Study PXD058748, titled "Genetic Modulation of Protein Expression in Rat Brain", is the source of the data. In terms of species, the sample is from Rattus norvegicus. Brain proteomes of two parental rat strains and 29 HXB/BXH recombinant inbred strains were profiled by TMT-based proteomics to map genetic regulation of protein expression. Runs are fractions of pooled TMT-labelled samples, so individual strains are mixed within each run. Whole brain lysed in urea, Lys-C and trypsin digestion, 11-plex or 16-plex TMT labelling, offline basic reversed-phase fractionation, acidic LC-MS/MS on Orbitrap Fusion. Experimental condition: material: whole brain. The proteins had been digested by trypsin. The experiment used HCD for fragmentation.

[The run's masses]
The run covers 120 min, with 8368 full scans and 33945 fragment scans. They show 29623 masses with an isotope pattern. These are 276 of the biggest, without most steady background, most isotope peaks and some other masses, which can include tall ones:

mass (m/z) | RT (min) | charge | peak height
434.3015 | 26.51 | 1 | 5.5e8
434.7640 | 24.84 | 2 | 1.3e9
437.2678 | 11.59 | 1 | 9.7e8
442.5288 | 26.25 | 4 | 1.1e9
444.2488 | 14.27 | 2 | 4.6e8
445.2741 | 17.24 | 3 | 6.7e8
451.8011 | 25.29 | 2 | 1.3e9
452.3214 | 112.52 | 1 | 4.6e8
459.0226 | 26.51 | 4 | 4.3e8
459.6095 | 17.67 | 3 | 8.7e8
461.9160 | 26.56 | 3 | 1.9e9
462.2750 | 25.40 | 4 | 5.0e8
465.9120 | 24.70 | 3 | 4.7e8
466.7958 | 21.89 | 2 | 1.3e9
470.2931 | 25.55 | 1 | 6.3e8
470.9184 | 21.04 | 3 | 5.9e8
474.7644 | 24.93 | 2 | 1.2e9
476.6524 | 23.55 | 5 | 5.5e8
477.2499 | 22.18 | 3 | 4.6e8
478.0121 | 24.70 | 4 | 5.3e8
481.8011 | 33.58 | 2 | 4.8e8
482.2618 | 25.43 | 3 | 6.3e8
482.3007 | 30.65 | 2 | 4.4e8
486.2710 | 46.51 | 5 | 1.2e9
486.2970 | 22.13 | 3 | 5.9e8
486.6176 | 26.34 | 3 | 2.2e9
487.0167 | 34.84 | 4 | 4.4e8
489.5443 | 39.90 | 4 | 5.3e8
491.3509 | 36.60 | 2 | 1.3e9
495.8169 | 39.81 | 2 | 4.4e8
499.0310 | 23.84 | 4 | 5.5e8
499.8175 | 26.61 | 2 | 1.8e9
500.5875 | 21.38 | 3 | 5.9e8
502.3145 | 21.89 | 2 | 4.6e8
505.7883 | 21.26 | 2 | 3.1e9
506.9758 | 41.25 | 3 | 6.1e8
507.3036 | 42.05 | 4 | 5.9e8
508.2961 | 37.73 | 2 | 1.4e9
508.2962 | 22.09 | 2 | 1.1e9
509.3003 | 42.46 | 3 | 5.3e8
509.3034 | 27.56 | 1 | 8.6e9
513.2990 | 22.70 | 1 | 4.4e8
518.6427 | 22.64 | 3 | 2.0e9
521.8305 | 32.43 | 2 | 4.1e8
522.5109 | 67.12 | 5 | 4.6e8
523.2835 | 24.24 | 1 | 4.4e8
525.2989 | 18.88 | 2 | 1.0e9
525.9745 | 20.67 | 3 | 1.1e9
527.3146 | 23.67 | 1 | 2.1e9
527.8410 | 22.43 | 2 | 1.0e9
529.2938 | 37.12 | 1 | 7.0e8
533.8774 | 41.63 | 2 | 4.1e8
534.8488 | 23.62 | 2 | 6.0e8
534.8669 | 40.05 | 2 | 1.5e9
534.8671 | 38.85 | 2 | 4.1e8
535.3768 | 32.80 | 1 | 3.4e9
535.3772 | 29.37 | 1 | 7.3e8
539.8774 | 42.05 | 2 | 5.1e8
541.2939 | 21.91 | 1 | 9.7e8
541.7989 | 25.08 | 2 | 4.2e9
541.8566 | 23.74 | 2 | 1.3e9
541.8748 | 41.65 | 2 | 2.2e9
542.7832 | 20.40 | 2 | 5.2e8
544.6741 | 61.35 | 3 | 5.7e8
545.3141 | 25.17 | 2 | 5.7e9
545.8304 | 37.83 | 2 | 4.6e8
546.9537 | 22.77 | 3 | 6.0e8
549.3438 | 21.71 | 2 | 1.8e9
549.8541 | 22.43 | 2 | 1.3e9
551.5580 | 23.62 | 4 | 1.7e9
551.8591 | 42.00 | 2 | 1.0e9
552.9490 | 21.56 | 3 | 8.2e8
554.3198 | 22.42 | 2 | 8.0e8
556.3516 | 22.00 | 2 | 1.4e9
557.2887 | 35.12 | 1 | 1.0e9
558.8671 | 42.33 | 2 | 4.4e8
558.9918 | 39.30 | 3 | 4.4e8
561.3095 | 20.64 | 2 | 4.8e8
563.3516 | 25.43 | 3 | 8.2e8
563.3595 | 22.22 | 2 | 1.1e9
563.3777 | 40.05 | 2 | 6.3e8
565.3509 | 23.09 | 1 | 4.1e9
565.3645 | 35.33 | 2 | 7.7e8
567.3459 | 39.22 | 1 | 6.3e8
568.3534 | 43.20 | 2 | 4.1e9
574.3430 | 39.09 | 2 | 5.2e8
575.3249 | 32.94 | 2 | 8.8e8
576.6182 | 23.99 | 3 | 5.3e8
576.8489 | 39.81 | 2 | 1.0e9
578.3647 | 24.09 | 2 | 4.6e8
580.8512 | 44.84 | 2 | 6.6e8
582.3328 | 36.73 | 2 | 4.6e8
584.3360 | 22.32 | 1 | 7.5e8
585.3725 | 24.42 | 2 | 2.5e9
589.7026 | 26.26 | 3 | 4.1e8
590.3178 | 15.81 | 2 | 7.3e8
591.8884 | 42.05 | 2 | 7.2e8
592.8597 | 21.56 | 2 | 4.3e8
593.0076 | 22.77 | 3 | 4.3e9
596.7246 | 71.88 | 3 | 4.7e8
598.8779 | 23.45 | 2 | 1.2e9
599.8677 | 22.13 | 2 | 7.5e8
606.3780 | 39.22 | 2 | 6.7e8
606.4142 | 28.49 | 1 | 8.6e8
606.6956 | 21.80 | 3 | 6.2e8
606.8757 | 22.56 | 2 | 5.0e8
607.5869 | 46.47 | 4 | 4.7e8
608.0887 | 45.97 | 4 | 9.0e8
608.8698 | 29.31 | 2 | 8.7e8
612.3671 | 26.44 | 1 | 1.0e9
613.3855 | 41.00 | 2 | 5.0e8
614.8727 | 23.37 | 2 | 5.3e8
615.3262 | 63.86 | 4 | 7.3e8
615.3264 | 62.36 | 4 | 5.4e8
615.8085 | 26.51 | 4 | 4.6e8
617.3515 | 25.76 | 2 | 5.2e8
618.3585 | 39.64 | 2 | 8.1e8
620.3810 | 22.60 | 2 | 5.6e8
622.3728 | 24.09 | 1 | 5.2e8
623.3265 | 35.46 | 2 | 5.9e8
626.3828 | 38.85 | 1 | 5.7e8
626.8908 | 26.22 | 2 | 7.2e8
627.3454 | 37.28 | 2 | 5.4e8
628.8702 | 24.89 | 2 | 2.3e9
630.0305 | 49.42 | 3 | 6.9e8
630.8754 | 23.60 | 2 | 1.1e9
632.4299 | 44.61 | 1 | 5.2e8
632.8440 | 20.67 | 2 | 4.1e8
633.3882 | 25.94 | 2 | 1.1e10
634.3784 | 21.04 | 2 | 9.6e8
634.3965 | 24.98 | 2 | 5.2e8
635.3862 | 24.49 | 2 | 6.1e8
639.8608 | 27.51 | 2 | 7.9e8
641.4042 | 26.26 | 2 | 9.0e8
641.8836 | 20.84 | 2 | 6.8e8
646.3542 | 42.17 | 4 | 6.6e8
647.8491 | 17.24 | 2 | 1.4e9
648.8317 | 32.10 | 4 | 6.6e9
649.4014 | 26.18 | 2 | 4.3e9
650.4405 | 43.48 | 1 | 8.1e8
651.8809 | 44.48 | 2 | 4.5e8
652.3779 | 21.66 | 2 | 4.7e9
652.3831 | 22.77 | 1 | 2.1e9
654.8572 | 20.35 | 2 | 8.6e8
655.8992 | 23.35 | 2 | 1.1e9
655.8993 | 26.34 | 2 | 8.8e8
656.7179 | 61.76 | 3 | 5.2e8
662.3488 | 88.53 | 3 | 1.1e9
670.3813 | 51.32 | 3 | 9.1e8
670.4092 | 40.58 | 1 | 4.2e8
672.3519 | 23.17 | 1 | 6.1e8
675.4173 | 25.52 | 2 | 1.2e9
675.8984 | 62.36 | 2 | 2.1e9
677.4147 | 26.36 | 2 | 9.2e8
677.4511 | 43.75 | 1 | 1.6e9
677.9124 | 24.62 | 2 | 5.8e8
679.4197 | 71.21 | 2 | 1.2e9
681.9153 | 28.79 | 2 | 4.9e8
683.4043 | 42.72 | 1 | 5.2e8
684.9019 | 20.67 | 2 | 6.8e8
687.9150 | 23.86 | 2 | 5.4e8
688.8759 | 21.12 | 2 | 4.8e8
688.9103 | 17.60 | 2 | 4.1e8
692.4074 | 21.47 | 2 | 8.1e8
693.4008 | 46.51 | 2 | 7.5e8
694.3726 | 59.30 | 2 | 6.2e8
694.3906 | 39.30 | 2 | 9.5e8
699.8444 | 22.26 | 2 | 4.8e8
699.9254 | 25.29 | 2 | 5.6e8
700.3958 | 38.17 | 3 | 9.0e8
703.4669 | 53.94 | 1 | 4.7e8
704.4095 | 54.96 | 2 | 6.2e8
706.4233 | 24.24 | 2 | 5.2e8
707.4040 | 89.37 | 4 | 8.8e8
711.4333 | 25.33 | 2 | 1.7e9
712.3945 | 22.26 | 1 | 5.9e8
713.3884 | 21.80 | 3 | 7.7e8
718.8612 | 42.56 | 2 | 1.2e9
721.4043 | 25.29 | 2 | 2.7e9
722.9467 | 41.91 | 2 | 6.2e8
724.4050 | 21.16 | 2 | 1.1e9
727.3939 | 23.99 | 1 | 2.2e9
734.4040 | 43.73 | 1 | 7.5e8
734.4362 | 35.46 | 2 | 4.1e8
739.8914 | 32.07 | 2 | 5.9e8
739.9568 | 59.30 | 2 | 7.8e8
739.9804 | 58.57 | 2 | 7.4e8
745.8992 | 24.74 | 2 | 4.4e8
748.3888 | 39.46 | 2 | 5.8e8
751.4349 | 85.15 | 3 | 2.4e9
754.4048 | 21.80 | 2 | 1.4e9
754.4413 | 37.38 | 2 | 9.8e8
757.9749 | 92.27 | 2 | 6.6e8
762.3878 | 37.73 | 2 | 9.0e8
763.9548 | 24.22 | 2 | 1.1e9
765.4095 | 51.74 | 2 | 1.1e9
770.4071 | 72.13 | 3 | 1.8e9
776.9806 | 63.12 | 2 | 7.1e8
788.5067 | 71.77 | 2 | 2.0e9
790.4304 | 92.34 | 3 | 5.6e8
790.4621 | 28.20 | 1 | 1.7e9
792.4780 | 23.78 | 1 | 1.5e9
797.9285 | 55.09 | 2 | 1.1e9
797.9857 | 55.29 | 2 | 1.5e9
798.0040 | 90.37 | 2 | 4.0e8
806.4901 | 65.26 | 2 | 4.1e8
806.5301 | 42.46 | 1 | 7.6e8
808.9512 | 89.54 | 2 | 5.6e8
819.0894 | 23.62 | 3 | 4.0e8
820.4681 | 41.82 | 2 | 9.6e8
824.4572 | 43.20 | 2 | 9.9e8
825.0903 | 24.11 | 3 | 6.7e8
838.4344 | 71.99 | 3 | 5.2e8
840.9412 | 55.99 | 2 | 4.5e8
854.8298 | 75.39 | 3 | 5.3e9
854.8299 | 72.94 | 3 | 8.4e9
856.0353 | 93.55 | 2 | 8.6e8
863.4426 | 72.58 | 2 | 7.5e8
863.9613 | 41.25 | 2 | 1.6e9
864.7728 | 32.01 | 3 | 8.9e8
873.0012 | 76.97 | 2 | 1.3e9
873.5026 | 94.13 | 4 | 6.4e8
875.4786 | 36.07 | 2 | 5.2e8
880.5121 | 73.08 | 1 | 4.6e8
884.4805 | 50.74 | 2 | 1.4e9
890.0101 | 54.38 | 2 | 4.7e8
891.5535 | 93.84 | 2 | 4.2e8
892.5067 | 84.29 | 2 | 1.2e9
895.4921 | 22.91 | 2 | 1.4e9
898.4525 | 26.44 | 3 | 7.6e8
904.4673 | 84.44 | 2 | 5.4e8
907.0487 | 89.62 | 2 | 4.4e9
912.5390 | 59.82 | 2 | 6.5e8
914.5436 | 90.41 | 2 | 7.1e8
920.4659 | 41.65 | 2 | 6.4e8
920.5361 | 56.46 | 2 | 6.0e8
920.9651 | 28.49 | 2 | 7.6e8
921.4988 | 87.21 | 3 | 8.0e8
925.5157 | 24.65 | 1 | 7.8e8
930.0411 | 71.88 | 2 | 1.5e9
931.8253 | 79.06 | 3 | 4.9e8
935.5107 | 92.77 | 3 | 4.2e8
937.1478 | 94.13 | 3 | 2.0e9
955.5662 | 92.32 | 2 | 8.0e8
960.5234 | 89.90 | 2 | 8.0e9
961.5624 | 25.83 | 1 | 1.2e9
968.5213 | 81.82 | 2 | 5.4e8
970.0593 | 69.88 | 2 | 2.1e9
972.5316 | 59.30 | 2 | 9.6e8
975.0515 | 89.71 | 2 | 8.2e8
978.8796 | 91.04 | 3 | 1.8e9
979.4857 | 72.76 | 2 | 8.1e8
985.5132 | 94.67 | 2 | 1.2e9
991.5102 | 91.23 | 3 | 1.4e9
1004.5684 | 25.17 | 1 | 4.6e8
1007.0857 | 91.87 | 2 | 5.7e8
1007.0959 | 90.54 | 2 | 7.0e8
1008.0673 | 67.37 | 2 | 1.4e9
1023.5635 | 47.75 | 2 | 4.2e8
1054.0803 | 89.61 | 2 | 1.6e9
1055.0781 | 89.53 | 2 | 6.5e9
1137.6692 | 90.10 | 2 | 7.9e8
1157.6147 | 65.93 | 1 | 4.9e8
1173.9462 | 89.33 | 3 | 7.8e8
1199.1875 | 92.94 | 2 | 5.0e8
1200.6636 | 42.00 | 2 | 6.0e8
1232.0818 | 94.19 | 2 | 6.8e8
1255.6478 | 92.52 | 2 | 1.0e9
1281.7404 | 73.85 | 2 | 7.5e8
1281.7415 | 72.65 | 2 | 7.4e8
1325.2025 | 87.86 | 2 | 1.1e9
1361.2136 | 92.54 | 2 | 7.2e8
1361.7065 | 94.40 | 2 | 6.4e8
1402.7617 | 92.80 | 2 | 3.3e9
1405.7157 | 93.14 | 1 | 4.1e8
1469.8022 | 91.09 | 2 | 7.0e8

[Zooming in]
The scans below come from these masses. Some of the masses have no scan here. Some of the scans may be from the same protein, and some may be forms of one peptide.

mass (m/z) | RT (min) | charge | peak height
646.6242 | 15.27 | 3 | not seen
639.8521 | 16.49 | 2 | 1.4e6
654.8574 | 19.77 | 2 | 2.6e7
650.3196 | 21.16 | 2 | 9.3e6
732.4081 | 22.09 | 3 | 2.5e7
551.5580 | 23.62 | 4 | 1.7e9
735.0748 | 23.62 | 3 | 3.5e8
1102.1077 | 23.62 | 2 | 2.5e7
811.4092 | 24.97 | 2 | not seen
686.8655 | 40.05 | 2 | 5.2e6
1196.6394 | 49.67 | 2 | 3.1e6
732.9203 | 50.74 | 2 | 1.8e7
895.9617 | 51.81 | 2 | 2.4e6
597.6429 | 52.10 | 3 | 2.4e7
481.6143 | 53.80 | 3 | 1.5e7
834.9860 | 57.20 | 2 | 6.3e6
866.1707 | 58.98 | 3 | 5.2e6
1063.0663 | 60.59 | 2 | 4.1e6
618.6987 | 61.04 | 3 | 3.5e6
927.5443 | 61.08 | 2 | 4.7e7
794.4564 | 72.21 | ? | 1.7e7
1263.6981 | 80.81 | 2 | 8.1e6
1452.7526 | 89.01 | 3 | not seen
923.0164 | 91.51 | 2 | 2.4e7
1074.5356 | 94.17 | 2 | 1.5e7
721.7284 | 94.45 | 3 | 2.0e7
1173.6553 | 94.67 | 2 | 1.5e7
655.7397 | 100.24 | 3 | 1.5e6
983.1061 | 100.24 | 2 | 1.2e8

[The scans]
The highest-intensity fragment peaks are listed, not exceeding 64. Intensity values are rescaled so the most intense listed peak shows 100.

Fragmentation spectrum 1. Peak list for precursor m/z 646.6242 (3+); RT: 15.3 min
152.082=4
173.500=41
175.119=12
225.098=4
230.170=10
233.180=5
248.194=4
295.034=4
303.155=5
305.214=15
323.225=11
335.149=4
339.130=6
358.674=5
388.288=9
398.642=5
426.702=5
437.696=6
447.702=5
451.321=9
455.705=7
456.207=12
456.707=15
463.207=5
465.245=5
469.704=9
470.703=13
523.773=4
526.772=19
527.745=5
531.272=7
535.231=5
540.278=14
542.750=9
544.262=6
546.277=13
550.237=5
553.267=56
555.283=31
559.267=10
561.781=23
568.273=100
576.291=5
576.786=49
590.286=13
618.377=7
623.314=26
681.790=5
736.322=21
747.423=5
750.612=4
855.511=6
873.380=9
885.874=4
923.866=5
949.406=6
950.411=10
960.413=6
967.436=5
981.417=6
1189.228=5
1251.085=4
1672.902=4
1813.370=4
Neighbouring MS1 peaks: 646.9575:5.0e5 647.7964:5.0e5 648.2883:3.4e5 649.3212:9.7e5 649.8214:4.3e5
What each peak is: y(1) 175.119, y(2) 335.149, y(3) 463.207, y(4) 576.291, y(5) 736.322, y(6) 873.380, y(7) 960.413, b(1) 465.245, b(3) 623.314, b(9)++ 681.790, y(4)-NH3 559.267, whole tag 305.214
Rank 1: [TMTpro]-C[Carbamidomethyl]TGPEESHC[Carbamidomethyl]LQC[Carbamidomethyl]R
Certainty: high
Runners-up: none in contention

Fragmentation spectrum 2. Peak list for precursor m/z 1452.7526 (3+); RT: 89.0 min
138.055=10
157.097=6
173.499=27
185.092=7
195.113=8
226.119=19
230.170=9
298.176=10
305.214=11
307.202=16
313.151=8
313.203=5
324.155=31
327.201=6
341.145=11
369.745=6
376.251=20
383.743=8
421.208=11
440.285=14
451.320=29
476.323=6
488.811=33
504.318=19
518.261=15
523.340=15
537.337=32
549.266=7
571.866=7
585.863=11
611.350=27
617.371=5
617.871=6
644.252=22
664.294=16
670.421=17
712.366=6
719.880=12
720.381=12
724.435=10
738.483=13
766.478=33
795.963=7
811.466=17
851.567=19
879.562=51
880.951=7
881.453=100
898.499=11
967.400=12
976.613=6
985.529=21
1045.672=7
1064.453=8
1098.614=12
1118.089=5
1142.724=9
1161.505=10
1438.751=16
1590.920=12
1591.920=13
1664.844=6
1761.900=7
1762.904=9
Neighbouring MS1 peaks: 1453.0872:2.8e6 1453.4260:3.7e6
What each peak is: y(1) 451.320, y(2) 611.350, y(3) 724.435, y(4) 811.466, y(5) 898.499, y(6) 985.529, y(7) 1098.614, y(10) 1438.751, y(10)++ 719.880, y(12) 1664.844, y(13) 1761.900, y(13)++ 881.453, b(1) 376.251, b(5)-CH4SO 766.478, b(6)-CH4SO 879.562, b(7)-CH4SO 976.613, b(13)-CH4SO 1590.920, PIS internal 298.176, PQS internal 313.151, PPE internal 324.155, PQD internal 341.145, PPPE internal 421.208, PPPPE internal 518.261, PPEPQ internal 549.266, PQSSED internal 644.252, PPEPQD internal 664.294, whole tag 305.214, y(10)++ isotope 720.381, b(13)-CH4SO isotope 1591.920, y(13) isotope 1762.904
Rank 1: [TMTpro]-APM[Oxidation]PLLPPPPPPEPQSSEDPISPPEPQDLSSSIC[Carbamidomethyl]K[TMTpro]
Certainty: high
Runners-up: none in contention

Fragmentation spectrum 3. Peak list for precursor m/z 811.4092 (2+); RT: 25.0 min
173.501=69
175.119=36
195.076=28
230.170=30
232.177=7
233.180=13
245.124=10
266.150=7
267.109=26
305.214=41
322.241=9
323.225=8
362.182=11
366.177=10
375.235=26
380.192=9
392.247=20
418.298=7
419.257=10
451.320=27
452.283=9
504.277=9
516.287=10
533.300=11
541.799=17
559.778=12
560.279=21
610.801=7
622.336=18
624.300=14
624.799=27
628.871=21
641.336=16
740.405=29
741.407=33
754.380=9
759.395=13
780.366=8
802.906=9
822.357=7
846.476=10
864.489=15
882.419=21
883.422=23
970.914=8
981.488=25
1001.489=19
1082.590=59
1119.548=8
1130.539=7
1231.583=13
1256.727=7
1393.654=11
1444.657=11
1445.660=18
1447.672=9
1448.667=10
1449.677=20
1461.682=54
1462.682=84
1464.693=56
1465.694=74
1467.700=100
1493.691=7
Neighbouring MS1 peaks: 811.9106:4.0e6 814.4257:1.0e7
What each peak is: y(1) 175.119, y(3) 375.235, y(4) 504.277, y(5) 641.336, y(6) 740.405, b(1) 392.247, b(3) 622.336, b(5) 882.419, b(6) 981.488, b(7)++ 559.778, b(8)++ 624.300, y(2)-NH3 245.124, parent-NH3++ 802.906, whole tag 305.214, b(5) isotope 883.422
Rank 1: [TMTpro]-STEMEVHELSR
Certainty: very high
Runners-up: none in contention

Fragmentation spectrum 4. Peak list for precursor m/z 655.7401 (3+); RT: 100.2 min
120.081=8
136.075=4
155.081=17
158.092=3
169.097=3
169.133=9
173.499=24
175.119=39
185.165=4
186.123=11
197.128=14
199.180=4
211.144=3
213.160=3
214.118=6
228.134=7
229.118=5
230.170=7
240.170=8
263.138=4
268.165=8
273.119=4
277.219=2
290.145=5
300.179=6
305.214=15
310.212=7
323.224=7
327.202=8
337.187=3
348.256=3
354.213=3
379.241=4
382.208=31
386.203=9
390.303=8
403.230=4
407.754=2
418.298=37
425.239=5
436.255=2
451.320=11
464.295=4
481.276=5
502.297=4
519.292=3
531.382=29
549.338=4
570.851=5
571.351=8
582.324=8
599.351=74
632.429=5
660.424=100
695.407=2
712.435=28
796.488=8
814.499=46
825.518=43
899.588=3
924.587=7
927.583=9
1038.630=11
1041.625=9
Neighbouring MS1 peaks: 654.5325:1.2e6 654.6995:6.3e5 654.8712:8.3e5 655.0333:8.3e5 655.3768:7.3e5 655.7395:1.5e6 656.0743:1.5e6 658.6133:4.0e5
What each peak is: y(1) 175.119, y(2) 290.145, y(3) 403.230, y(4) 502.297, y(5) 599.351, y(5)++ 300.179, y(6) 712.435, y(7) 825.518, y(8) 924.587, y(9) 1038.630, b(1) 418.298, b(2) 531.382, b(3) 660.424, b(5) 814.499, b(6) 927.583, b(7) 1041.625, y(1)-NH3 158.092, y(2)-NH3 273.119, y(3)-NH3 386.203, y(5)-NH3 582.324, y(6)-NH3 695.407, b(5)-H2O 796.488, a(1) 390.303, a(3) 632.429, a(6) 899.588, PG internal 155.081, PV-CO internal 169.133, VL-CO internal 185.165, NV-CO internal 186.123, PV internal 197.128, IP internal 211.144, VL internal 213.160, NV internal 214.118, LN internal 228.134, LD internal 229.118, PGL internal 268.165, IPV internal 310.212, LNV internal 327.202, PGLN internal 382.208, PVLD internal 425.239, PGLNV internal 481.276, whole tag 305.214
Rank 1: [TMTpro]-ILEPGLNVLIPVLDR
Certainty: very high
Runners-up: none in contention

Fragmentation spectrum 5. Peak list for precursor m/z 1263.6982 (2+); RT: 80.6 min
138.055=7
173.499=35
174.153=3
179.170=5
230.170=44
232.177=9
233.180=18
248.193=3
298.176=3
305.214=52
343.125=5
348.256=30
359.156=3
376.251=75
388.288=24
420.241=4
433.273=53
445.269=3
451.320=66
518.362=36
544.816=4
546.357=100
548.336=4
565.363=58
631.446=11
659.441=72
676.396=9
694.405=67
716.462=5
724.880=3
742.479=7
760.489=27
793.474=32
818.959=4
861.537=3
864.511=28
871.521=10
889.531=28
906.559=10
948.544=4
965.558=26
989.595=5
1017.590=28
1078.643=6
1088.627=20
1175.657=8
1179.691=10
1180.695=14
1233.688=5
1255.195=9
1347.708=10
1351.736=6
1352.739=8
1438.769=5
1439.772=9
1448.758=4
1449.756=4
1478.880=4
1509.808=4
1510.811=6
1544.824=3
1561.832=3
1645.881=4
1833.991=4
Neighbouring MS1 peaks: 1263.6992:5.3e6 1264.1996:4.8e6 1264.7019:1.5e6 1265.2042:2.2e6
What each peak is: y(1) 451.320, y(2) 565.363, y(3) 694.405, y(4) 793.474, y(5) 864.511, y(6) 965.558, y(7) 1078.643, y(8) 1179.691, y(10) 1351.736, y(11) 1438.769, y(12) 1509.808, b(1) 376.251, b(2) 433.273, b(3) 546.357, b(4) 659.441, b(5) 760.489, b(6) 889.531, b(7) 1017.590, b(8) 1088.627, b(9) 1175.657, b(11) 1347.708, b(12) 1448.758, b(13) 1561.832, y(2)-NH3 548.336, y(3)-H2O 676.396, b(5)-H2O 742.479, b(6)-H2O 871.521, b(13)-NH3 1544.824, a(1) 348.256, a(3) 518.362, a(4) 631.446, a(6) 861.537, a(7) 989.595, parent-NH3++ 1255.195, TEQ internal 359.156, whole tag 305.214, y(8) isotope 1180.695, y(10) isotope 1352.739, b(12) isotope 1449.756, y(12) isotope 1510.811
Rank 1: [TMTpro]-AGLLTEQASGDTLTAVENK[TMTpro]
Certainty: very high
Runners-up: none in contention

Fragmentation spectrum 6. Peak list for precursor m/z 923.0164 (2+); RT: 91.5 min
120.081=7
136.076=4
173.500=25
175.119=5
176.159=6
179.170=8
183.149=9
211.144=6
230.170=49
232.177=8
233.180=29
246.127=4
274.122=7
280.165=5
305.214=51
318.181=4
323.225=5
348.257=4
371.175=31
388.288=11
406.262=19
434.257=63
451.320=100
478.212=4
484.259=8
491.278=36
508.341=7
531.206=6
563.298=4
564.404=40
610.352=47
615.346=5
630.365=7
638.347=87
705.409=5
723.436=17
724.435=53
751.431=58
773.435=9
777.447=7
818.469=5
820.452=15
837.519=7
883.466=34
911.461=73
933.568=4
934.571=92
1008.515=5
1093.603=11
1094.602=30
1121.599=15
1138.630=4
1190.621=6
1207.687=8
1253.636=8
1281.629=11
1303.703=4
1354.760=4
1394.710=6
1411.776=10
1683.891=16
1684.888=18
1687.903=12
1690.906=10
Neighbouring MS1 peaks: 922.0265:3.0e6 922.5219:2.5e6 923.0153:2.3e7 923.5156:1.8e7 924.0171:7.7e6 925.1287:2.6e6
What each peak is: y(1) 451.320, y(2) 564.404, y(3) 724.435, y(4) 837.519, y(5) 934.571, y(6) 1094.602, y(7) 1207.687, y(8) 1354.760, y(9) 1411.776, b(1) 434.257, b(2) 491.278, b(3) 638.347, b(4) 751.431, b(5) 911.461, b(6) 1008.515, b(7) 1121.599, b(8) 1281.629, b(9) 1394.710, a(1) 406.262, a(3) 610.352, a(4) 723.436, a(5) 883.466, a(7) 1093.603, a(8) 1253.636, PL-CO internal 183.149, PL internal 211.144, LC[Carbamidomethyl]-CO internal 246.127, LC[Carbamidomethyl] internal 274.122, GFL internal 318.181, LC[Carbamidomethyl]P internal 371.175, GFLC[Carbamidomethyl] internal 478.212, LC[Carbamidomethyl]PL internal 484.259, C[Carbamidomethyl]PLC[Carbamidomethyl] internal 531.206, imm F 120.081, whole tag 305.214
Rank 1: [TMTpro]-EGFLC[Carbamidomethyl]PLC[Carbamidomethyl]LK[TMTpro]
Certainty: very high
Runners-up: none in contention

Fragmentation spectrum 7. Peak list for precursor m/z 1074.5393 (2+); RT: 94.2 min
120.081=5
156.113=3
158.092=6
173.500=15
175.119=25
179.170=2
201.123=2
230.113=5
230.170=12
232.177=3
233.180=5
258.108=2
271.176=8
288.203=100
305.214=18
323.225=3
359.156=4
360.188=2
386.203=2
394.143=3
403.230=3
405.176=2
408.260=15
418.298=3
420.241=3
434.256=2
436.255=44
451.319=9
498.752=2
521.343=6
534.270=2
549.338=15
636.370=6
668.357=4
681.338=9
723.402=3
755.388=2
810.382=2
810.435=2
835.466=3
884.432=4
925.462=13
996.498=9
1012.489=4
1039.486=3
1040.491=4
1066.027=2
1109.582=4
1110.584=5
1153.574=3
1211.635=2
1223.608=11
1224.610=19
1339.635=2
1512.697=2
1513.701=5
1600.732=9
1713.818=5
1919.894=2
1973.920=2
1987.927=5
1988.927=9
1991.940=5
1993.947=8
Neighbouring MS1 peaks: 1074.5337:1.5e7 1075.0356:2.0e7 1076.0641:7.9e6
What each peak is: y(1) 175.119, y(2) 288.203, y(3) 403.230, y(4) 534.270, y(5) 681.338, y(6) 810.382, y(8) 1039.486, y(10) 1223.608, y(13) 1512.697, b(1) 436.255, b(2) 549.338, b(3) 636.370, b(4) 723.402, b(5) 810.435, b(6) 925.462, b(7) 996.498, b(8) 1109.582, y(1)-NH3 158.092, y(2)-NH3 271.176, y(3)-NH3 386.203, a(1) 408.260, a(2) 521.343, parent-NH3++ 1066.027, IS internal 201.123, TQ internal 230.113, QE internal 258.108, TQE internal 359.156, FMD internal 394.143, QEF internal 405.176, imm F 120.081, whole tag 305.214
Rank 1: [TMTpro]-MISSSDAITQEFMDLR
Certainty: very high
Runners-up: none in contention

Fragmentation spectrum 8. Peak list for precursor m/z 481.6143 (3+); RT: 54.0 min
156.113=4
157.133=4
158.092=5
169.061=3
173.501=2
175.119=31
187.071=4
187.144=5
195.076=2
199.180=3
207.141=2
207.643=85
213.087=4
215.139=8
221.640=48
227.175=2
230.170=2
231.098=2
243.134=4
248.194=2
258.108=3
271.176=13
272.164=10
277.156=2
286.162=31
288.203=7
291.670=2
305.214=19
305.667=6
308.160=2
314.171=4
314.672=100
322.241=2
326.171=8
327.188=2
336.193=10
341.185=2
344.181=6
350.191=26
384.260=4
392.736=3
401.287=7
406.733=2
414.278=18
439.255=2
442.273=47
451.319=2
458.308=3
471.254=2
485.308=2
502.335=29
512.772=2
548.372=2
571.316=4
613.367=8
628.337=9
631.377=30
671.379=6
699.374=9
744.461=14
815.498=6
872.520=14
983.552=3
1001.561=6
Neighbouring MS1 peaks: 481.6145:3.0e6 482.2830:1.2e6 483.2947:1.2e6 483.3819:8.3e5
What each peak is: y(1) 175.119, y(2) 288.203, y(3) 401.287, y(4) 502.335, y(5) 631.377, y(6) 744.461, y(7) 815.498, y(8) 872.520, y(9) 1001.561, b(1) 442.273, b(1)++ 221.640, b(2) 571.316, b(2)++ 286.162, b(3) 628.337, b(3)++ 314.672, b(4) 699.374, b(4)++ 350.191, b(5)++ 406.733, b(6)++ 471.254, y(1)-NH3 158.092, y(2)-NH3 271.176, y(3)-NH3 384.260, y(4)-NH3 485.308, y(5)-H2O 613.367, y(9)-H2O 983.552, b(2)-H2O++ 277.156, b(3)-H2O++ 305.667, b(4)-H2O++ 341.185, b(7)-H2O++ 512.772, a(1) 414.278, a(4) 671.379, EG-H2O internal 169.061, EG internal 187.071, TL-CO internal 187.144, LL-CO internal 199.180, ET-H2O internal 213.087, TL internal 215.139, LL internal 227.175, ET internal 231.098, LE internal 243.134, EGA internal 258.108, ALE internal 314.171, LET-H2O internal 326.171, LET internal 344.181, whole tag 305.214
Rank 1: [TMTpro]-HEGALETLLR
Certainty: very high
Runners-up: none in contention

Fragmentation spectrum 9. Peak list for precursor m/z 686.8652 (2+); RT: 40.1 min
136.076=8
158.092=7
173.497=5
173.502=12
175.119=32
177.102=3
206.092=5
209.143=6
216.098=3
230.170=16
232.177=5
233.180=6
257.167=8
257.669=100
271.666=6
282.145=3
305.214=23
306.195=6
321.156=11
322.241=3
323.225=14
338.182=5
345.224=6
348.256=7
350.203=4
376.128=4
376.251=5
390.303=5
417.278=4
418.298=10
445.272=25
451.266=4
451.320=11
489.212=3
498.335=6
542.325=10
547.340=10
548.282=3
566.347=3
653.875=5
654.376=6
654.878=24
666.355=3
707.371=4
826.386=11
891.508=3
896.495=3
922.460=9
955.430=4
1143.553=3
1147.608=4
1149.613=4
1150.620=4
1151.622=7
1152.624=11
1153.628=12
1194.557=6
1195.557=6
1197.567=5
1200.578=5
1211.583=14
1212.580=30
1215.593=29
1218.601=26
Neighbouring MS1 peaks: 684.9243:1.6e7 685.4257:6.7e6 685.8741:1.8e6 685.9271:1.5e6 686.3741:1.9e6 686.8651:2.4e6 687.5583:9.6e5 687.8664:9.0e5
What each peak is: y(1) 175.119, y(2) 338.182, y(3) 451.266, y(5) 666.355, y(6) 826.386, y(7) 955.430, b(1) 418.298, b(2) 547.340, b(3) 707.371, b(5) 922.460, y(1)-NH3 158.092, y(2)-NH3 321.156, y(4)-NH3 548.282, a(1) 390.303, imm Y 136.076, whole tag 305.214
Rank 1: [TMTpro]-LEC[Carbamidomethyl]TNLYR
Certainty: very high
Runners-up: none in contention

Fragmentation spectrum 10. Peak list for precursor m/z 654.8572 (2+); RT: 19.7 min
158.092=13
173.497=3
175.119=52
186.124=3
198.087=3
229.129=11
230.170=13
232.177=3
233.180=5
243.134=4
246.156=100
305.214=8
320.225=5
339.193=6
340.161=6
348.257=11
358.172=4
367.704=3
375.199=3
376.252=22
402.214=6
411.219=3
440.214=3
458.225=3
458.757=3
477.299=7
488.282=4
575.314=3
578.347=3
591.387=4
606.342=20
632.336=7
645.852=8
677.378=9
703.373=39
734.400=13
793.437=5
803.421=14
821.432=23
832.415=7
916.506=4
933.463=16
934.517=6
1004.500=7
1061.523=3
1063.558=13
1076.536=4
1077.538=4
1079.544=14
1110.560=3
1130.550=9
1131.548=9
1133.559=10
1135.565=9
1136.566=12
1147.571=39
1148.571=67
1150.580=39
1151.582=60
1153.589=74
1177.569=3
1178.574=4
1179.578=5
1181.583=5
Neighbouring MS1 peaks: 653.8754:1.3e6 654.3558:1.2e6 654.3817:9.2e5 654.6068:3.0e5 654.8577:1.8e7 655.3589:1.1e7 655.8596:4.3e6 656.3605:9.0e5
What each peak is: y(1) 175.119, y(2) 246.156, y(3) 375.199, y(4) 488.282, y(5) 575.314, y(6) 632.336, y(7) 703.373, y(8) 832.415, y(9) 933.463, b(1) 376.252, b(2) 477.299, b(3) 606.342, b(4) 677.378, b(5) 734.400, b(6) 821.432, b(7) 934.517, b(8) 1063.558, y(1)-NH3 158.092, y(2)-NH3 229.129, y(3)-NH3 358.172, b(6)-H2O 803.421, b(7)-H2O 916.506, a(1) 348.257, a(3) 578.347, a(6) 793.437, parent-H2O++ 645.852, LE internal 243.134, whole tag 305.214
Rank 1: [TMTpro]-ATEAGSLEAR
Certainty: very high
Runners-up: none in contention

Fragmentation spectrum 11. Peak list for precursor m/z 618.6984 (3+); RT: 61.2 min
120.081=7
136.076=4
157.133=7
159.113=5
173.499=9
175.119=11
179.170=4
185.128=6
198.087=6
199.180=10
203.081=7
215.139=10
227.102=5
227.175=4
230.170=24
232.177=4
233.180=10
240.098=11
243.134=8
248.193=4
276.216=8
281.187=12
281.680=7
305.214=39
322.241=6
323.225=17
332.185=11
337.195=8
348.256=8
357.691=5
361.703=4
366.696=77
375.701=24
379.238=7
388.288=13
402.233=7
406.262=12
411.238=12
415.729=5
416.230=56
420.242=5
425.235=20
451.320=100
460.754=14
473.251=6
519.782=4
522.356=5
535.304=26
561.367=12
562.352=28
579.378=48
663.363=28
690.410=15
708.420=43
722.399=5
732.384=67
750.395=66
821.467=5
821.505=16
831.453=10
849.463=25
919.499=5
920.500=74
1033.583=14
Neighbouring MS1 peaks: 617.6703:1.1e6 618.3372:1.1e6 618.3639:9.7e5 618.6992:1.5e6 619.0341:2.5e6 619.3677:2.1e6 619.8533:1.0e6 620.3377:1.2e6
What each peak is: y(1) 451.320, y(2) 579.378, y(3) 708.420, y(4) 821.505, b(1) 406.262, b(2) 535.304, b(3) 663.363, b(4) 750.395, b(5) 849.463, b(6) 920.500, b(7) 1033.583, y(2)-H2O 561.367, y(2)-NH3 562.352, y(2)-NH3++ 281.680, y(3)-H2O 690.410, b(4)-H2O 732.384, b(5)-H2O 831.453, a(4) 722.399, a(5) 821.467, AL-CO internal 157.133, AL internal 185.128, LL-CO internal 199.180, LE-CO internal 215.139, LL internal 227.175, LE internal 243.134, whole tag 305.214
Rank 1: [TMTpro]-TEQSVALLEQK[TMTpro]
Certainty: very high
Runners-up: none in contention

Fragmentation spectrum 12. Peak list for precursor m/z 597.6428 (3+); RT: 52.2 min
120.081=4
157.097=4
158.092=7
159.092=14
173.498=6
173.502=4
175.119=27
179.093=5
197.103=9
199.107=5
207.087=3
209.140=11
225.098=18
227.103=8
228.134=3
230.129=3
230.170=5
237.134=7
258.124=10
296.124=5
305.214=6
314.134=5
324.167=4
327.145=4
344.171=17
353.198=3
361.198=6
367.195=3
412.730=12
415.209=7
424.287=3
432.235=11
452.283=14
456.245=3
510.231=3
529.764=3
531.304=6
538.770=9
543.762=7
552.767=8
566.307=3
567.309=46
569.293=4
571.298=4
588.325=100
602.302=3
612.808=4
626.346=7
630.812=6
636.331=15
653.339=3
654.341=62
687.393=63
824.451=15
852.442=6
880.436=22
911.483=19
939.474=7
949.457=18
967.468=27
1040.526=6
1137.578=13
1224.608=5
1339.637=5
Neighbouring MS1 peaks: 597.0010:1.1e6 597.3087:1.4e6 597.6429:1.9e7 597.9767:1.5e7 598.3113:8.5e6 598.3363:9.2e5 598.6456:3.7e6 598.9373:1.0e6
What each peak is: y(1) 175.119, y(2) 361.198, y(3) 432.235, y(4) 531.304, y(5) 588.325, y(6) 687.393, y(7) 824.451, y(7)++ 412.730, y(8) 911.483, y(8)++ 456.245, y(9) 1040.526, y(10) 1137.578, y(10)++ 569.293, y(11) 1224.608, y(11)++ 612.808, y(12) 1339.637, b(1) 452.283, b(2) 567.309, b(3) 654.341, b(5) 880.436, b(6) 967.468, b(7)++ 552.767, b(8)++ 602.302, b(9)++ 630.812, y(1)-NH3 158.092, y(2)-NH3 344.171, y(3)-NH3 415.209, y(5)-NH3 571.298, b(3)-H2O 636.331, b(6)-H2O 949.457, b(7)-H2O++ 543.762, a(1) 424.287, a(3) 626.346, a(5) 852.442, a(6) 939.474, VG internal 157.097, SH-CO internal 197.103, PE-CO internal 199.107, SH-H2O internal 207.087, HV-CO internal 209.140, SH internal 225.098, PE internal 227.103, GVA internal 228.134, AW-CO internal 230.129, HV internal 237.134, AW internal 258.124, SPE-H2O internal 296.124, SPE internal 314.134, SHV internal 324.167, imm F 120.081, imm W 159.092, whole tag 305.214
Rank 1: [TMTpro]-FDSPESHVGVAWR
Certainty: very high
Runners-up: none in contention

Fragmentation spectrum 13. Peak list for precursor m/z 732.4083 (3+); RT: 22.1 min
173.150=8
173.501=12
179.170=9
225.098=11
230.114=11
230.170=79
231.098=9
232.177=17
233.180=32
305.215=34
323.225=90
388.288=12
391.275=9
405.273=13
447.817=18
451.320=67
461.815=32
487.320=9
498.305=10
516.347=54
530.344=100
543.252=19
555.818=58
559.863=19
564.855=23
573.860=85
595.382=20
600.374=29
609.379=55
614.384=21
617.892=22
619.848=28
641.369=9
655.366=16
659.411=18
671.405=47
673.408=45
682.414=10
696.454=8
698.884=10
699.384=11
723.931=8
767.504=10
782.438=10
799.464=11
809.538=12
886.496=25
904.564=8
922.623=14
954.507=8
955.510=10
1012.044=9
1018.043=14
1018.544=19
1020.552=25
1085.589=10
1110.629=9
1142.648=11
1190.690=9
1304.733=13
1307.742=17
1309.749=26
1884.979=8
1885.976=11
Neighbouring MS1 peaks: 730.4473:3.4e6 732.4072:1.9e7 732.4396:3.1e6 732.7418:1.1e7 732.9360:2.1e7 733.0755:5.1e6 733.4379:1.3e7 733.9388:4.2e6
What each peak is: y(1) 451.320, y(2) 614.384, y(3) 671.405, y(4) 799.464, y(5) 886.496, y(7) 1085.589, b(3)++ 498.305, b(4) 1110.629, b(4)++ 555.818, b(5)++ 619.848, b(6)++ 655.366, b(7)++ 698.884, y(4)-NH3 782.438, whole tag 305.215, b(7)++ isotope 699.384
Rank 1: [TMTpro]-K[TMTpro]EEDQASQGYK[TMTpro]
Certainty: very high
Runners-up: none in contention

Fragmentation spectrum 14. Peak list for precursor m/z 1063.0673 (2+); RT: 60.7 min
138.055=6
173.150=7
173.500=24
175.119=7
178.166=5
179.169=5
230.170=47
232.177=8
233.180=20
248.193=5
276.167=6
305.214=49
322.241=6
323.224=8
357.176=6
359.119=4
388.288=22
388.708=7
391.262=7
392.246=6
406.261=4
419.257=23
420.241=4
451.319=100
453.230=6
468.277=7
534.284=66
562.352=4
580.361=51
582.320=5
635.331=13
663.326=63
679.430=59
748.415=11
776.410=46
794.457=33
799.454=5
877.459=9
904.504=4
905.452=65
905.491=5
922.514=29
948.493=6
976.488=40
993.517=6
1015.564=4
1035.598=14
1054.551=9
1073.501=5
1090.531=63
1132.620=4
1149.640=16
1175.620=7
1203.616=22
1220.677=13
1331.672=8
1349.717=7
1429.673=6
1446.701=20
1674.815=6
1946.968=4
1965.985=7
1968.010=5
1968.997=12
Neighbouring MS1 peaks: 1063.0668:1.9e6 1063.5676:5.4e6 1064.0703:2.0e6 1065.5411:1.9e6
What each peak is: y(1) 451.319, y(2) 580.361, y(3) 679.430, y(4) 794.457, y(5) 922.514, y(6) 1035.598, y(7) 1149.640, y(8) 1220.677, y(9) 1349.717, b(1) 419.257, b(2) 534.284, b(3) 663.326, b(4) 776.410, b(5) 905.452, b(6) 976.488, b(7) 1090.531, b(8) 1203.616, b(9) 1331.672, b(10) 1446.701, b(12) 1674.815, y(2)-H2O 562.352, y(5)-H2O 904.504, y(5)-NH3 905.491, y(7)-NH3 1132.620, b(7)-NH3 1073.501, b(10)-NH3 1429.673, a(1) 391.262, a(3) 635.331, a(4) 748.415, a(5) 877.459, a(6) 948.493, a(8) 1175.620, parent-NH3++ 1054.551, IQD internal 357.176, whole tag 305.214
Rank 1: [TMTpro]-NDELEANIQDVEK[TMTpro]
Certainty: very high
Runners-up: none in contention

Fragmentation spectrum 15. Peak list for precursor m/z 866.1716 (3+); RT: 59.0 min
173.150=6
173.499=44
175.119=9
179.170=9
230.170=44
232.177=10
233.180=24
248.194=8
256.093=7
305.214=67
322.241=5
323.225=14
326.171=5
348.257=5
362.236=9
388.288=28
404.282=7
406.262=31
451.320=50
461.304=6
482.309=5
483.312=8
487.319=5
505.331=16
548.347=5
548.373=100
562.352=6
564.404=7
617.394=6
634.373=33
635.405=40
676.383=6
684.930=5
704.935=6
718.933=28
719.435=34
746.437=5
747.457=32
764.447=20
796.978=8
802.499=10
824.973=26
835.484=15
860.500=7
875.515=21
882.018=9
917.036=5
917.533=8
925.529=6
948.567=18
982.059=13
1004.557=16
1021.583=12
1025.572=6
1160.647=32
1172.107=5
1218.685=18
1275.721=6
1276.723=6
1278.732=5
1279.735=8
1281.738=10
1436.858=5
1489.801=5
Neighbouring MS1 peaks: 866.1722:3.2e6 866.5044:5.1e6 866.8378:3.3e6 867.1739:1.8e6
What each peak is: y(1) 451.320, y(2) 548.373, y(3) 635.405, y(4) 764.447, y(5) 835.484, y(6) 948.567, y(8) 1160.647, y(9)++ 796.978, y(11)++ 925.529, b(1) 406.262, b(2) 505.331, b(3) 634.373, b(4) 747.457, b(5) 875.515, b(6) 1004.557, b(7) 1436.858, b(7)++ 718.933, b(9)++ 824.973, b(11)++ 917.036, y(3)-H2O 617.394, y(4)-H2O 746.437, b(2)-H2O 487.319, parent-NH3+++ 860.500, PDL internal 326.171, EK[TMTpro] internal 562.352, whole tag 305.214, b(7)++ isotope 719.435, b(11)++ isotope 917.533
Rank 1: [TMTpro]-TVELQEK[TMTpro]PDLAESPK[TMTpro]
Certainty: very high
Runners-up: none in contention

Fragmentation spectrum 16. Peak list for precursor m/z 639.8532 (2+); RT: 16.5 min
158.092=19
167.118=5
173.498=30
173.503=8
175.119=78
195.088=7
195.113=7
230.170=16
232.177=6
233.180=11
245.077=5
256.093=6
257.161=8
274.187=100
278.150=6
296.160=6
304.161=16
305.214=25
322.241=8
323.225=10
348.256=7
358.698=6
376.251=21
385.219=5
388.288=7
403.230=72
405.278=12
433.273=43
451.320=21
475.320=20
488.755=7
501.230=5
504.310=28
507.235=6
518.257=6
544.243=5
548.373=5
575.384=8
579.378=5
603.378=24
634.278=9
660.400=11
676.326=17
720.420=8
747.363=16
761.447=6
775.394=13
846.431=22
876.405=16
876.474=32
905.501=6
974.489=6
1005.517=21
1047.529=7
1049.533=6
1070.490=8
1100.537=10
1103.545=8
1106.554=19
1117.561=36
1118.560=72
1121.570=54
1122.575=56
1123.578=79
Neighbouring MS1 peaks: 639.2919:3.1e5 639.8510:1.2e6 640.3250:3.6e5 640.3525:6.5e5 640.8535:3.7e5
What each peak is: y(1) 175.119, y(2) 274.187, y(3) 403.230, y(4) 518.257, b(1) 376.251, b(3) 504.310, y(1)-NH3 158.092, y(2)-NH3 257.161, y(3)-H2O 385.219, y(4)-NH3 501.230, a(1) 348.256, whole tag 305.214
Rank 1: [TMTpro]-AAGRTDEVR
Certainty: high
Runners-up: none in contention

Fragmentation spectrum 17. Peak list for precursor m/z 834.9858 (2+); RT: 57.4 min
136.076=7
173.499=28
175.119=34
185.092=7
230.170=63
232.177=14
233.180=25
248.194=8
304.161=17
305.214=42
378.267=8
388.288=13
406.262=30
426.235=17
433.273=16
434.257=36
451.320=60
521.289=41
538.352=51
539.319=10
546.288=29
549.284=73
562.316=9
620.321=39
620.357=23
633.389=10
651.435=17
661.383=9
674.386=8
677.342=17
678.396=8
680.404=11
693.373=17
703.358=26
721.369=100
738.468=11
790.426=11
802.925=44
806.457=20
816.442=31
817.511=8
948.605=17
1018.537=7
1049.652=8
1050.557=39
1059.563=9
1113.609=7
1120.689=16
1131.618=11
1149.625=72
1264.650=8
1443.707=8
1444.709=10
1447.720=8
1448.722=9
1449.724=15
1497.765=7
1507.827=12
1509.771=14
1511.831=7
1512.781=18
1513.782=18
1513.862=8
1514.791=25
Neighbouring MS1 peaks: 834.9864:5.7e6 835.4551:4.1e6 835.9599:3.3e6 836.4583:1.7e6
What each peak is: y(1) 451.320, y(2) 538.352, y(3) 651.435, y(4) 738.468, y(6) 948.605, y(7) 1049.652, y(8) 1120.689, b(1) 434.257, b(2) 549.284, b(3) 620.321, b(4) 721.369, b(7) 1018.537, b(8) 1131.618, y(5)-H2O 817.511, b(4)-H2O 703.358, b(5)-H2O 816.442, b(8)-H2O 1113.609, a(1) 406.262, a(2) 521.289, a(4) 693.373, PS internal 185.092, whole tag 305.214
Rank 1: [TMTpro]-EDATLPSLSK[TMTpro]
Certainty: very high
Runners-up: none in contention

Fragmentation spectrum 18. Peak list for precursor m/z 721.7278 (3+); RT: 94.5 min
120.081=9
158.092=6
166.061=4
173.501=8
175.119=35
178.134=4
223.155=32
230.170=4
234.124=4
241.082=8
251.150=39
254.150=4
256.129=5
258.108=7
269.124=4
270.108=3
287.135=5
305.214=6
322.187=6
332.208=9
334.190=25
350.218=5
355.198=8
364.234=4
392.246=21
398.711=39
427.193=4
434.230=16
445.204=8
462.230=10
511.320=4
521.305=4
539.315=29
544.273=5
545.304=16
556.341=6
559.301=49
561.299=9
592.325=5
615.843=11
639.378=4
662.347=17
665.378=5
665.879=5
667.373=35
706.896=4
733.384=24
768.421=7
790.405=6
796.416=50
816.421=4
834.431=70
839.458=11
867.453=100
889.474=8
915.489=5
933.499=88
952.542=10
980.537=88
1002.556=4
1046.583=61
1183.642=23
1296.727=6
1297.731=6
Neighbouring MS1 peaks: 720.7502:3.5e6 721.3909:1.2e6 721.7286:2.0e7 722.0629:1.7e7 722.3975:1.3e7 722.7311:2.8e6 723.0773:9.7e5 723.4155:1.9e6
What each peak is: y(1) 175.119, y(4) 462.230, y(5) 561.299, y(6) 662.347, y(7) 733.384, y(8) 834.431, y(9) 933.499, y(10) 1046.583, y(11) 1183.642, y(11)++ 592.325, y(12) 1296.727, b(1) 392.246, b(2) 539.315, b(3) 667.373, b(4) 796.416, b(5) 867.453, b(6) 980.537, b(7)++ 559.301, b(8)++ 615.843, b(9)++ 665.378, y(1)-NH3 158.092, y(2)-NH3 287.135, y(4)-NH3 445.204, y(5)-NH3 544.273, y(8)-H2O 816.421, y(9)-H2O 915.489, b(2)-H2O 521.305, b(10)-H2O++ 706.896, a(2) 511.320, a(3) 639.378, a(4) 768.421, a(5) 839.458, a(6) 952.542, LH-CO internal 223.155, LH internal 251.150, QE internal 258.108, ALH internal 322.187, HLV internal 350.218, LHL internal 364.234, imm F 120.081, whole tag 305.214, b(9)++ isotope 665.879, y(12) isotope 1297.731
Rank 1: [TMTpro]-SFQEALHLVTATVGTER
Certainty: very high
Runners-up: none in contention

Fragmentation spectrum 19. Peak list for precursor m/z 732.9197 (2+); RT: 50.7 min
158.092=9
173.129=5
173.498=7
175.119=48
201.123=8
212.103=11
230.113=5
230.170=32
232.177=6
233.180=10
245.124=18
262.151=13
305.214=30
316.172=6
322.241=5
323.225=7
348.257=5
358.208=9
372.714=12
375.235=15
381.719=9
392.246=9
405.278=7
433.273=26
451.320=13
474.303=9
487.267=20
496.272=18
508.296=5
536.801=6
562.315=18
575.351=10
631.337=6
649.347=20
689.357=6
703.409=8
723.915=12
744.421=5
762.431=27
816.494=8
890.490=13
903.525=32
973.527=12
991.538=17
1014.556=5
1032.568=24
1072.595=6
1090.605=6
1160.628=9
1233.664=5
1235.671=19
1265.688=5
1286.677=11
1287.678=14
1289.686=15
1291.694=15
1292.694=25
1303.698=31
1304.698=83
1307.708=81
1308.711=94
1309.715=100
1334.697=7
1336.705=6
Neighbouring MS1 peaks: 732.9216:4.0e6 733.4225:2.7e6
What each peak is: y(1) 175.119, y(2) 262.151, y(3) 375.235, y(4) 474.303, y(5) 575.351, y(6) 703.409, y(7) 816.494, y(8) 903.525, y(9) 1032.568, b(1) 433.273, b(2) 562.315, b(3) 649.347, b(4) 762.431, b(5) 890.490, b(6) 991.538, b(7) 1090.605, y(1)-NH3 158.092, y(2)-NH3 245.124, y(3)-NH3 358.208, y(9)-H2O 1014.556, b(3)-H2O 631.337, b(4)-H2O 744.421, b(6)-H2O 973.527, b(7)-H2O 1072.595, a(1) 405.278, parent-H2O++ 723.915, whole tag 305.214
Rank 1: [TMTpro]-QESLQTVLSR
Certainty: very high
Runners-up: none in contention

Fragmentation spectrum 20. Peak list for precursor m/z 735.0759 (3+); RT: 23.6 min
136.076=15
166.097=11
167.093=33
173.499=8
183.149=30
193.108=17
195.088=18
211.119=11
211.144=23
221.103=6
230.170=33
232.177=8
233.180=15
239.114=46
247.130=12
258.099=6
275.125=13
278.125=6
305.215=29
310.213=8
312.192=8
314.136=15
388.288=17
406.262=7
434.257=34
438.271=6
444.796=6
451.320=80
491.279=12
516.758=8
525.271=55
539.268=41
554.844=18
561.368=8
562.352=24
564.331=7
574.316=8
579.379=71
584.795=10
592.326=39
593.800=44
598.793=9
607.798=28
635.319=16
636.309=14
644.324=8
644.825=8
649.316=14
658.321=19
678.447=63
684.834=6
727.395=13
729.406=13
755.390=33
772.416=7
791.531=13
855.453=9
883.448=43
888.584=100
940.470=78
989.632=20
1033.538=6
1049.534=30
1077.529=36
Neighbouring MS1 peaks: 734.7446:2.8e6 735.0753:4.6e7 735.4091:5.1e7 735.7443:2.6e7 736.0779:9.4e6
What each peak is: y(1) 451.320, y(2) 579.379, y(3) 678.447, y(4) 791.531, y(5) 888.584, y(5)++ 444.796, y(6) 989.632, b(1) 434.257, b(2) 491.279, b(3) 592.326, b(4) 755.390, b(5) 883.448, b(6) 940.470, b(7) 1077.529, b(7)++ 539.268, b(8)++ 607.798, b(9)++ 658.321, y(2)-H2O 561.368, y(2)-NH3 562.352, y(7)-H2O++ 554.844, b(3)-H2O 574.316, b(8)-H2O++ 598.793, b(9)-H2O++ 649.316, a(1) 406.262, a(3) 564.331, a(4) 727.395, a(5) 855.453, a(7) 1049.534, parent-NH3+++ 729.406, GH-CO internal 167.093, PI-CO internal 183.149, GH internal 195.088, HT-CO internal 211.119, PI internal 211.144, HT-H2O internal 221.103, HT internal 239.114, HH-CO internal 247.130, HH internal 275.125, PIV internal 310.213, TPI internal 312.192, PIVQ internal 438.271, imm Y 136.076, whole tag 305.215
Rank 1: [TMTpro]-EGTYQGHHTPIVQK[TMTpro]
Certainty: very high
Runners-up: none in contention

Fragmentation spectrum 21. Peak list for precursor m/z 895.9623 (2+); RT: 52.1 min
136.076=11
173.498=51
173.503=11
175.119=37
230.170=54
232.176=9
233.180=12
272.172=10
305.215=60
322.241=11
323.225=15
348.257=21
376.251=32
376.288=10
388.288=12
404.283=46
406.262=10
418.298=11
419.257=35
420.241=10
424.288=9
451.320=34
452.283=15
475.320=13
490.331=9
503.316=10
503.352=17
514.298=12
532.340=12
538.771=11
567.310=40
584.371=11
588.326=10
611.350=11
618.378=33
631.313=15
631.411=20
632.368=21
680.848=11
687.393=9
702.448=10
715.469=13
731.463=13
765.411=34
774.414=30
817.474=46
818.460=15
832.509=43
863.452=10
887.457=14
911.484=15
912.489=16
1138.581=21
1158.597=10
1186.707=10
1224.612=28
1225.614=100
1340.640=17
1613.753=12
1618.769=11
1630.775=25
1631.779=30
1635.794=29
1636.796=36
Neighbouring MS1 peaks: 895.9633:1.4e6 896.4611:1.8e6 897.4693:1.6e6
The same neutral mass as scan 12, in a different charge state and at about the same time. Shared peaks include that scan's b(1), b(2), y(1), y(5), y(6), y(8) and y(11).
What each peak is: y(1) 175.119, y(5) 588.326, y(6) 687.393, y(8) 911.484, y(11) 1224.612, b(1) 452.283, b(2) 567.310, a(1) 424.288, whole tag 305.215, y(8) isotope 912.489
Rank 1: [TMTpro]-FDSPESHVGVAWR
Certainty: high
Runners-up: none in contention

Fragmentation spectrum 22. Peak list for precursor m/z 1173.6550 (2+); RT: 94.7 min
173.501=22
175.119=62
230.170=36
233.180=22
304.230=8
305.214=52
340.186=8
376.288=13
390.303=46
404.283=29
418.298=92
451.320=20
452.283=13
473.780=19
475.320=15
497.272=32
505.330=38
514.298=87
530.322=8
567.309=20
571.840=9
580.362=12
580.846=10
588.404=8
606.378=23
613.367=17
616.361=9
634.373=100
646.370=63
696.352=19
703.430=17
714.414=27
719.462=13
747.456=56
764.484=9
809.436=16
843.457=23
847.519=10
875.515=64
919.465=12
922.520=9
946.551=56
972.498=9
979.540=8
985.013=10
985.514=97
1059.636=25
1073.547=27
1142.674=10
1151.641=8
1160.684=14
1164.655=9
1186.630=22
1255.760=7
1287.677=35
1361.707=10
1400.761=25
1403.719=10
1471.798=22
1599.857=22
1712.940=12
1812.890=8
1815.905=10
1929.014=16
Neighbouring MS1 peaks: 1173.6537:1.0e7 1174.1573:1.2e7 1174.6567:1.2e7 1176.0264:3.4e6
What each peak is: y(1) 175.119, y(4) 514.298, y(5) 613.367, y(6) 714.414, y(7) 843.457, y(8) 972.498, y(9) 1073.547, y(10) 1186.630, y(11) 1287.677, y(12) 1400.761, y(13) 1471.798, y(14) 1599.857, y(15) 1712.940, y(17) 1929.014, b(1) 418.298, b(2) 505.330, b(3) 634.373, b(4) 747.456, b(5) 875.515, b(6) 946.551, b(7) 1059.636, b(8) 1160.684, y(4)-NH3 497.272, b(3)-H2O 616.361, b(8)-H2O 1142.674, b(9)-H2O 1255.760, a(1) 390.303, a(3) 606.378, a(4) 719.462, a(5) 847.519, parent-H2O++ 1164.655, PLE internal 340.186, whole tag 305.214
Rank 1: [TMTpro]-LSEIQALTLTEETVPLER
Certainty: very high
Runners-up: none in contention

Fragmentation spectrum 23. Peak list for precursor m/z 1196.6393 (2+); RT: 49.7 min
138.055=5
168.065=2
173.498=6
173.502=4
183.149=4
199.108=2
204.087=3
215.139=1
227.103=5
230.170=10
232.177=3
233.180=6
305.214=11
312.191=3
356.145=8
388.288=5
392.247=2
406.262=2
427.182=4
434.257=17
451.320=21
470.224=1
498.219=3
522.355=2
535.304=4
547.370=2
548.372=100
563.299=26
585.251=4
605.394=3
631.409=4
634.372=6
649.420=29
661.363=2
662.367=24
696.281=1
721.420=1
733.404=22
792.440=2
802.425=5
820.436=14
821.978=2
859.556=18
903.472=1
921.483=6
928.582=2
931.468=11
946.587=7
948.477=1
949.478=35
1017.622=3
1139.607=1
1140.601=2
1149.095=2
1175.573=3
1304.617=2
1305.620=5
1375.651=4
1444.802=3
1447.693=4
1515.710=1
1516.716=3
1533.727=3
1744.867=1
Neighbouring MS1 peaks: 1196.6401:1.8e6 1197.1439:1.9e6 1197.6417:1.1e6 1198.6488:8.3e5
What each peak is: y(1) 451.320, y(2) 548.372, y(3) 649.420, y(5) 859.556, y(6) 946.587, y(7) 1017.622, b(1) 434.257, b(2) 563.299, b(3) 662.367, b(4) 733.404, b(5) 820.436, b(6) 949.478, b(8) 1175.573, b(9) 1304.617, b(10) 1375.651, b(12) 1533.727, y(3)-H2O 631.409, y(6)-H2O 928.582, b(5)-H2O 802.425, b(6)-H2O 931.468, b(12)-H2O 1515.710, a(1) 406.262, a(2) 535.304, a(3) 634.372, a(5) 792.440, a(6) 921.483, TP internal 199.108, IT internal 215.139, EP internal 227.103, PIT internal 312.191, EPE internal 356.145, PEEA internal 427.182, PEEAA internal 498.219, PEEAAS internal 585.251, whole tag 305.214
Rank 1: [TMTpro]-EEVASEPEEAASPITPK[TMTpro]
Certainty: very high
Runners-up: none in contention

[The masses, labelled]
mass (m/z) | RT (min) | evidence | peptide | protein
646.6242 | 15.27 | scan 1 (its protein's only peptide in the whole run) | [TMTpro]-C[Carbamidomethyl]TGPEESHC[Carbamidomethyl]LQC[Carbamidomethyl]R | Creld1 (rests on one peptide)
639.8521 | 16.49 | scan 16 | [TMTpro]-AAGRTDEVR | Rbsn
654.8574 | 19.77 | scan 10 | [TMTpro]-ATEAGSLEAR | Arhgef2
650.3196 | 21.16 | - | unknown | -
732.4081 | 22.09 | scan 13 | [TMTpro]-K[TMTpro]EEDQASQGYK[TMTpro] | Arhgap35
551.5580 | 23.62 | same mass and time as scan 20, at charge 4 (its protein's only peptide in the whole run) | [TMTpro]-EGTYQGHHTPIVQK[TMTpro] | Mt-co3 (rests on one peptide)
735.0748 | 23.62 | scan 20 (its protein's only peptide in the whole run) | [TMTpro]-EGTYQGHHTPIVQK[TMTpro] | Mt-co3 (rests on one peptide)
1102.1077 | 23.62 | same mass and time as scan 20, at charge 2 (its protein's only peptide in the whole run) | [TMTpro]-EGTYQGHHTPIVQK[TMTpro] | Mt-co3 (rests on one peptide)
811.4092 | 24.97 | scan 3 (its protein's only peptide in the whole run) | [TMTpro]-STEMEVHELSR | Phactr1 (rests on one peptide)
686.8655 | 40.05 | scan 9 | [TMTpro]-LEC[Carbamidomethyl]TNLYR | Macf1
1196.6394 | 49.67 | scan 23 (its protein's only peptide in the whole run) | [TMTpro]-EEVASEPEEAASPITPK[TMTpro] | Nop56 (rests on one peptide)
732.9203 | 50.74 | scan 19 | [TMTpro]-QESLQTVLSR | Macf1
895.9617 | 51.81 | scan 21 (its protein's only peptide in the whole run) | [TMTpro]-FDSPESHVGVAWR | Cbs (rests on one peptide)
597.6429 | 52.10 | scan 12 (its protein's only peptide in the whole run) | [TMTpro]-FDSPESHVGVAWR | Cbs (rests on one peptide)
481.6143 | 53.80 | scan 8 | [TMTpro]-HEGALETLLR | Pdcd6ip
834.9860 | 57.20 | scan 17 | [TMTpro]-EDATLPSLSK[TMTpro] | Arhgap35
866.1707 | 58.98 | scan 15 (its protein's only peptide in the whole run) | [TMTpro]-TVELQEK[TMTpro]PDLAESPK[TMTpro] | Rrp7a (rests on one peptide)
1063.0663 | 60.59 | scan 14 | [TMTpro]-NDELEANIQDVEK[TMTpro] | Hmgn5
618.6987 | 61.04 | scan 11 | [TMTpro]-TEQSVALLEQK[TMTpro] | Macf1
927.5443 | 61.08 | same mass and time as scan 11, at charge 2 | [TMTpro]-TEQSVALLEQK[TMTpro] | Macf1
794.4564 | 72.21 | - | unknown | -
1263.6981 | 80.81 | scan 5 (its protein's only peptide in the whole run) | [TMTpro]-AGLLTEQASGDTLTAVENK[TMTpro] | Vps33b (rests on one peptide)
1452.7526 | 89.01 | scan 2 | [TMTpro]-APM[Oxidation]PLLPPPPPPEPQSSEDPISPPEPQDLSSSIC[Carbamidomethyl]K[TMTpro] | Mecp2
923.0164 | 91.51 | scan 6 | [TMTpro]-EGFLC[Carbamidomethyl]PLC[Carbamidomethyl]LK[TMTpro] | Rbsn
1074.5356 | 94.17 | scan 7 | [TMTpro]-MISSSDAITQEFMDLR | Macf1
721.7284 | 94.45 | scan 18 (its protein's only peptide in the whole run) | [TMTpro]-SFQEALHLVTATVGTER | KIAA1671 homolog (A0A8I6AS67) (rests on one peptide)
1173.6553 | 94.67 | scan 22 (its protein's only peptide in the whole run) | [TMTpro]-LSEIQALTLTEETVPLER | Ndufaf7 (rests on one peptide)
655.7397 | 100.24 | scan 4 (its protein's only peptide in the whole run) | [TMTpro]-ILEPGLNVLIPVLDR | Stoml2 (rests on one peptide)
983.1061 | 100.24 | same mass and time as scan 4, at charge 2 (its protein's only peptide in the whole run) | [TMTpro]-ILEPGLNVLIPVLDR | Stoml2 (rests on one peptide)

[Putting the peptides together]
- Scans 6 and 16: 2 peptides of Rabenosyn, RAB effector (Rbsn, D3ZL11). These scans cover residues 12-21 and 474-482 of its 783 residues.
- Scans 7, 9, 11 and 19: 4 peptides of Microtubule-actin cross-linking factor 1 (Macf1, D3ZHV2). These scans cover residues 521-528, 1374-1389, 2390-2399 and 4454-4464 of its 5430 residues.
- Scans 13 and 17: 2 peptides of Rho GTPase-activating protein 35 (Arhgap35, P81128). These scans cover residues 999-1008 and 1189-1199 of its 1499 residues.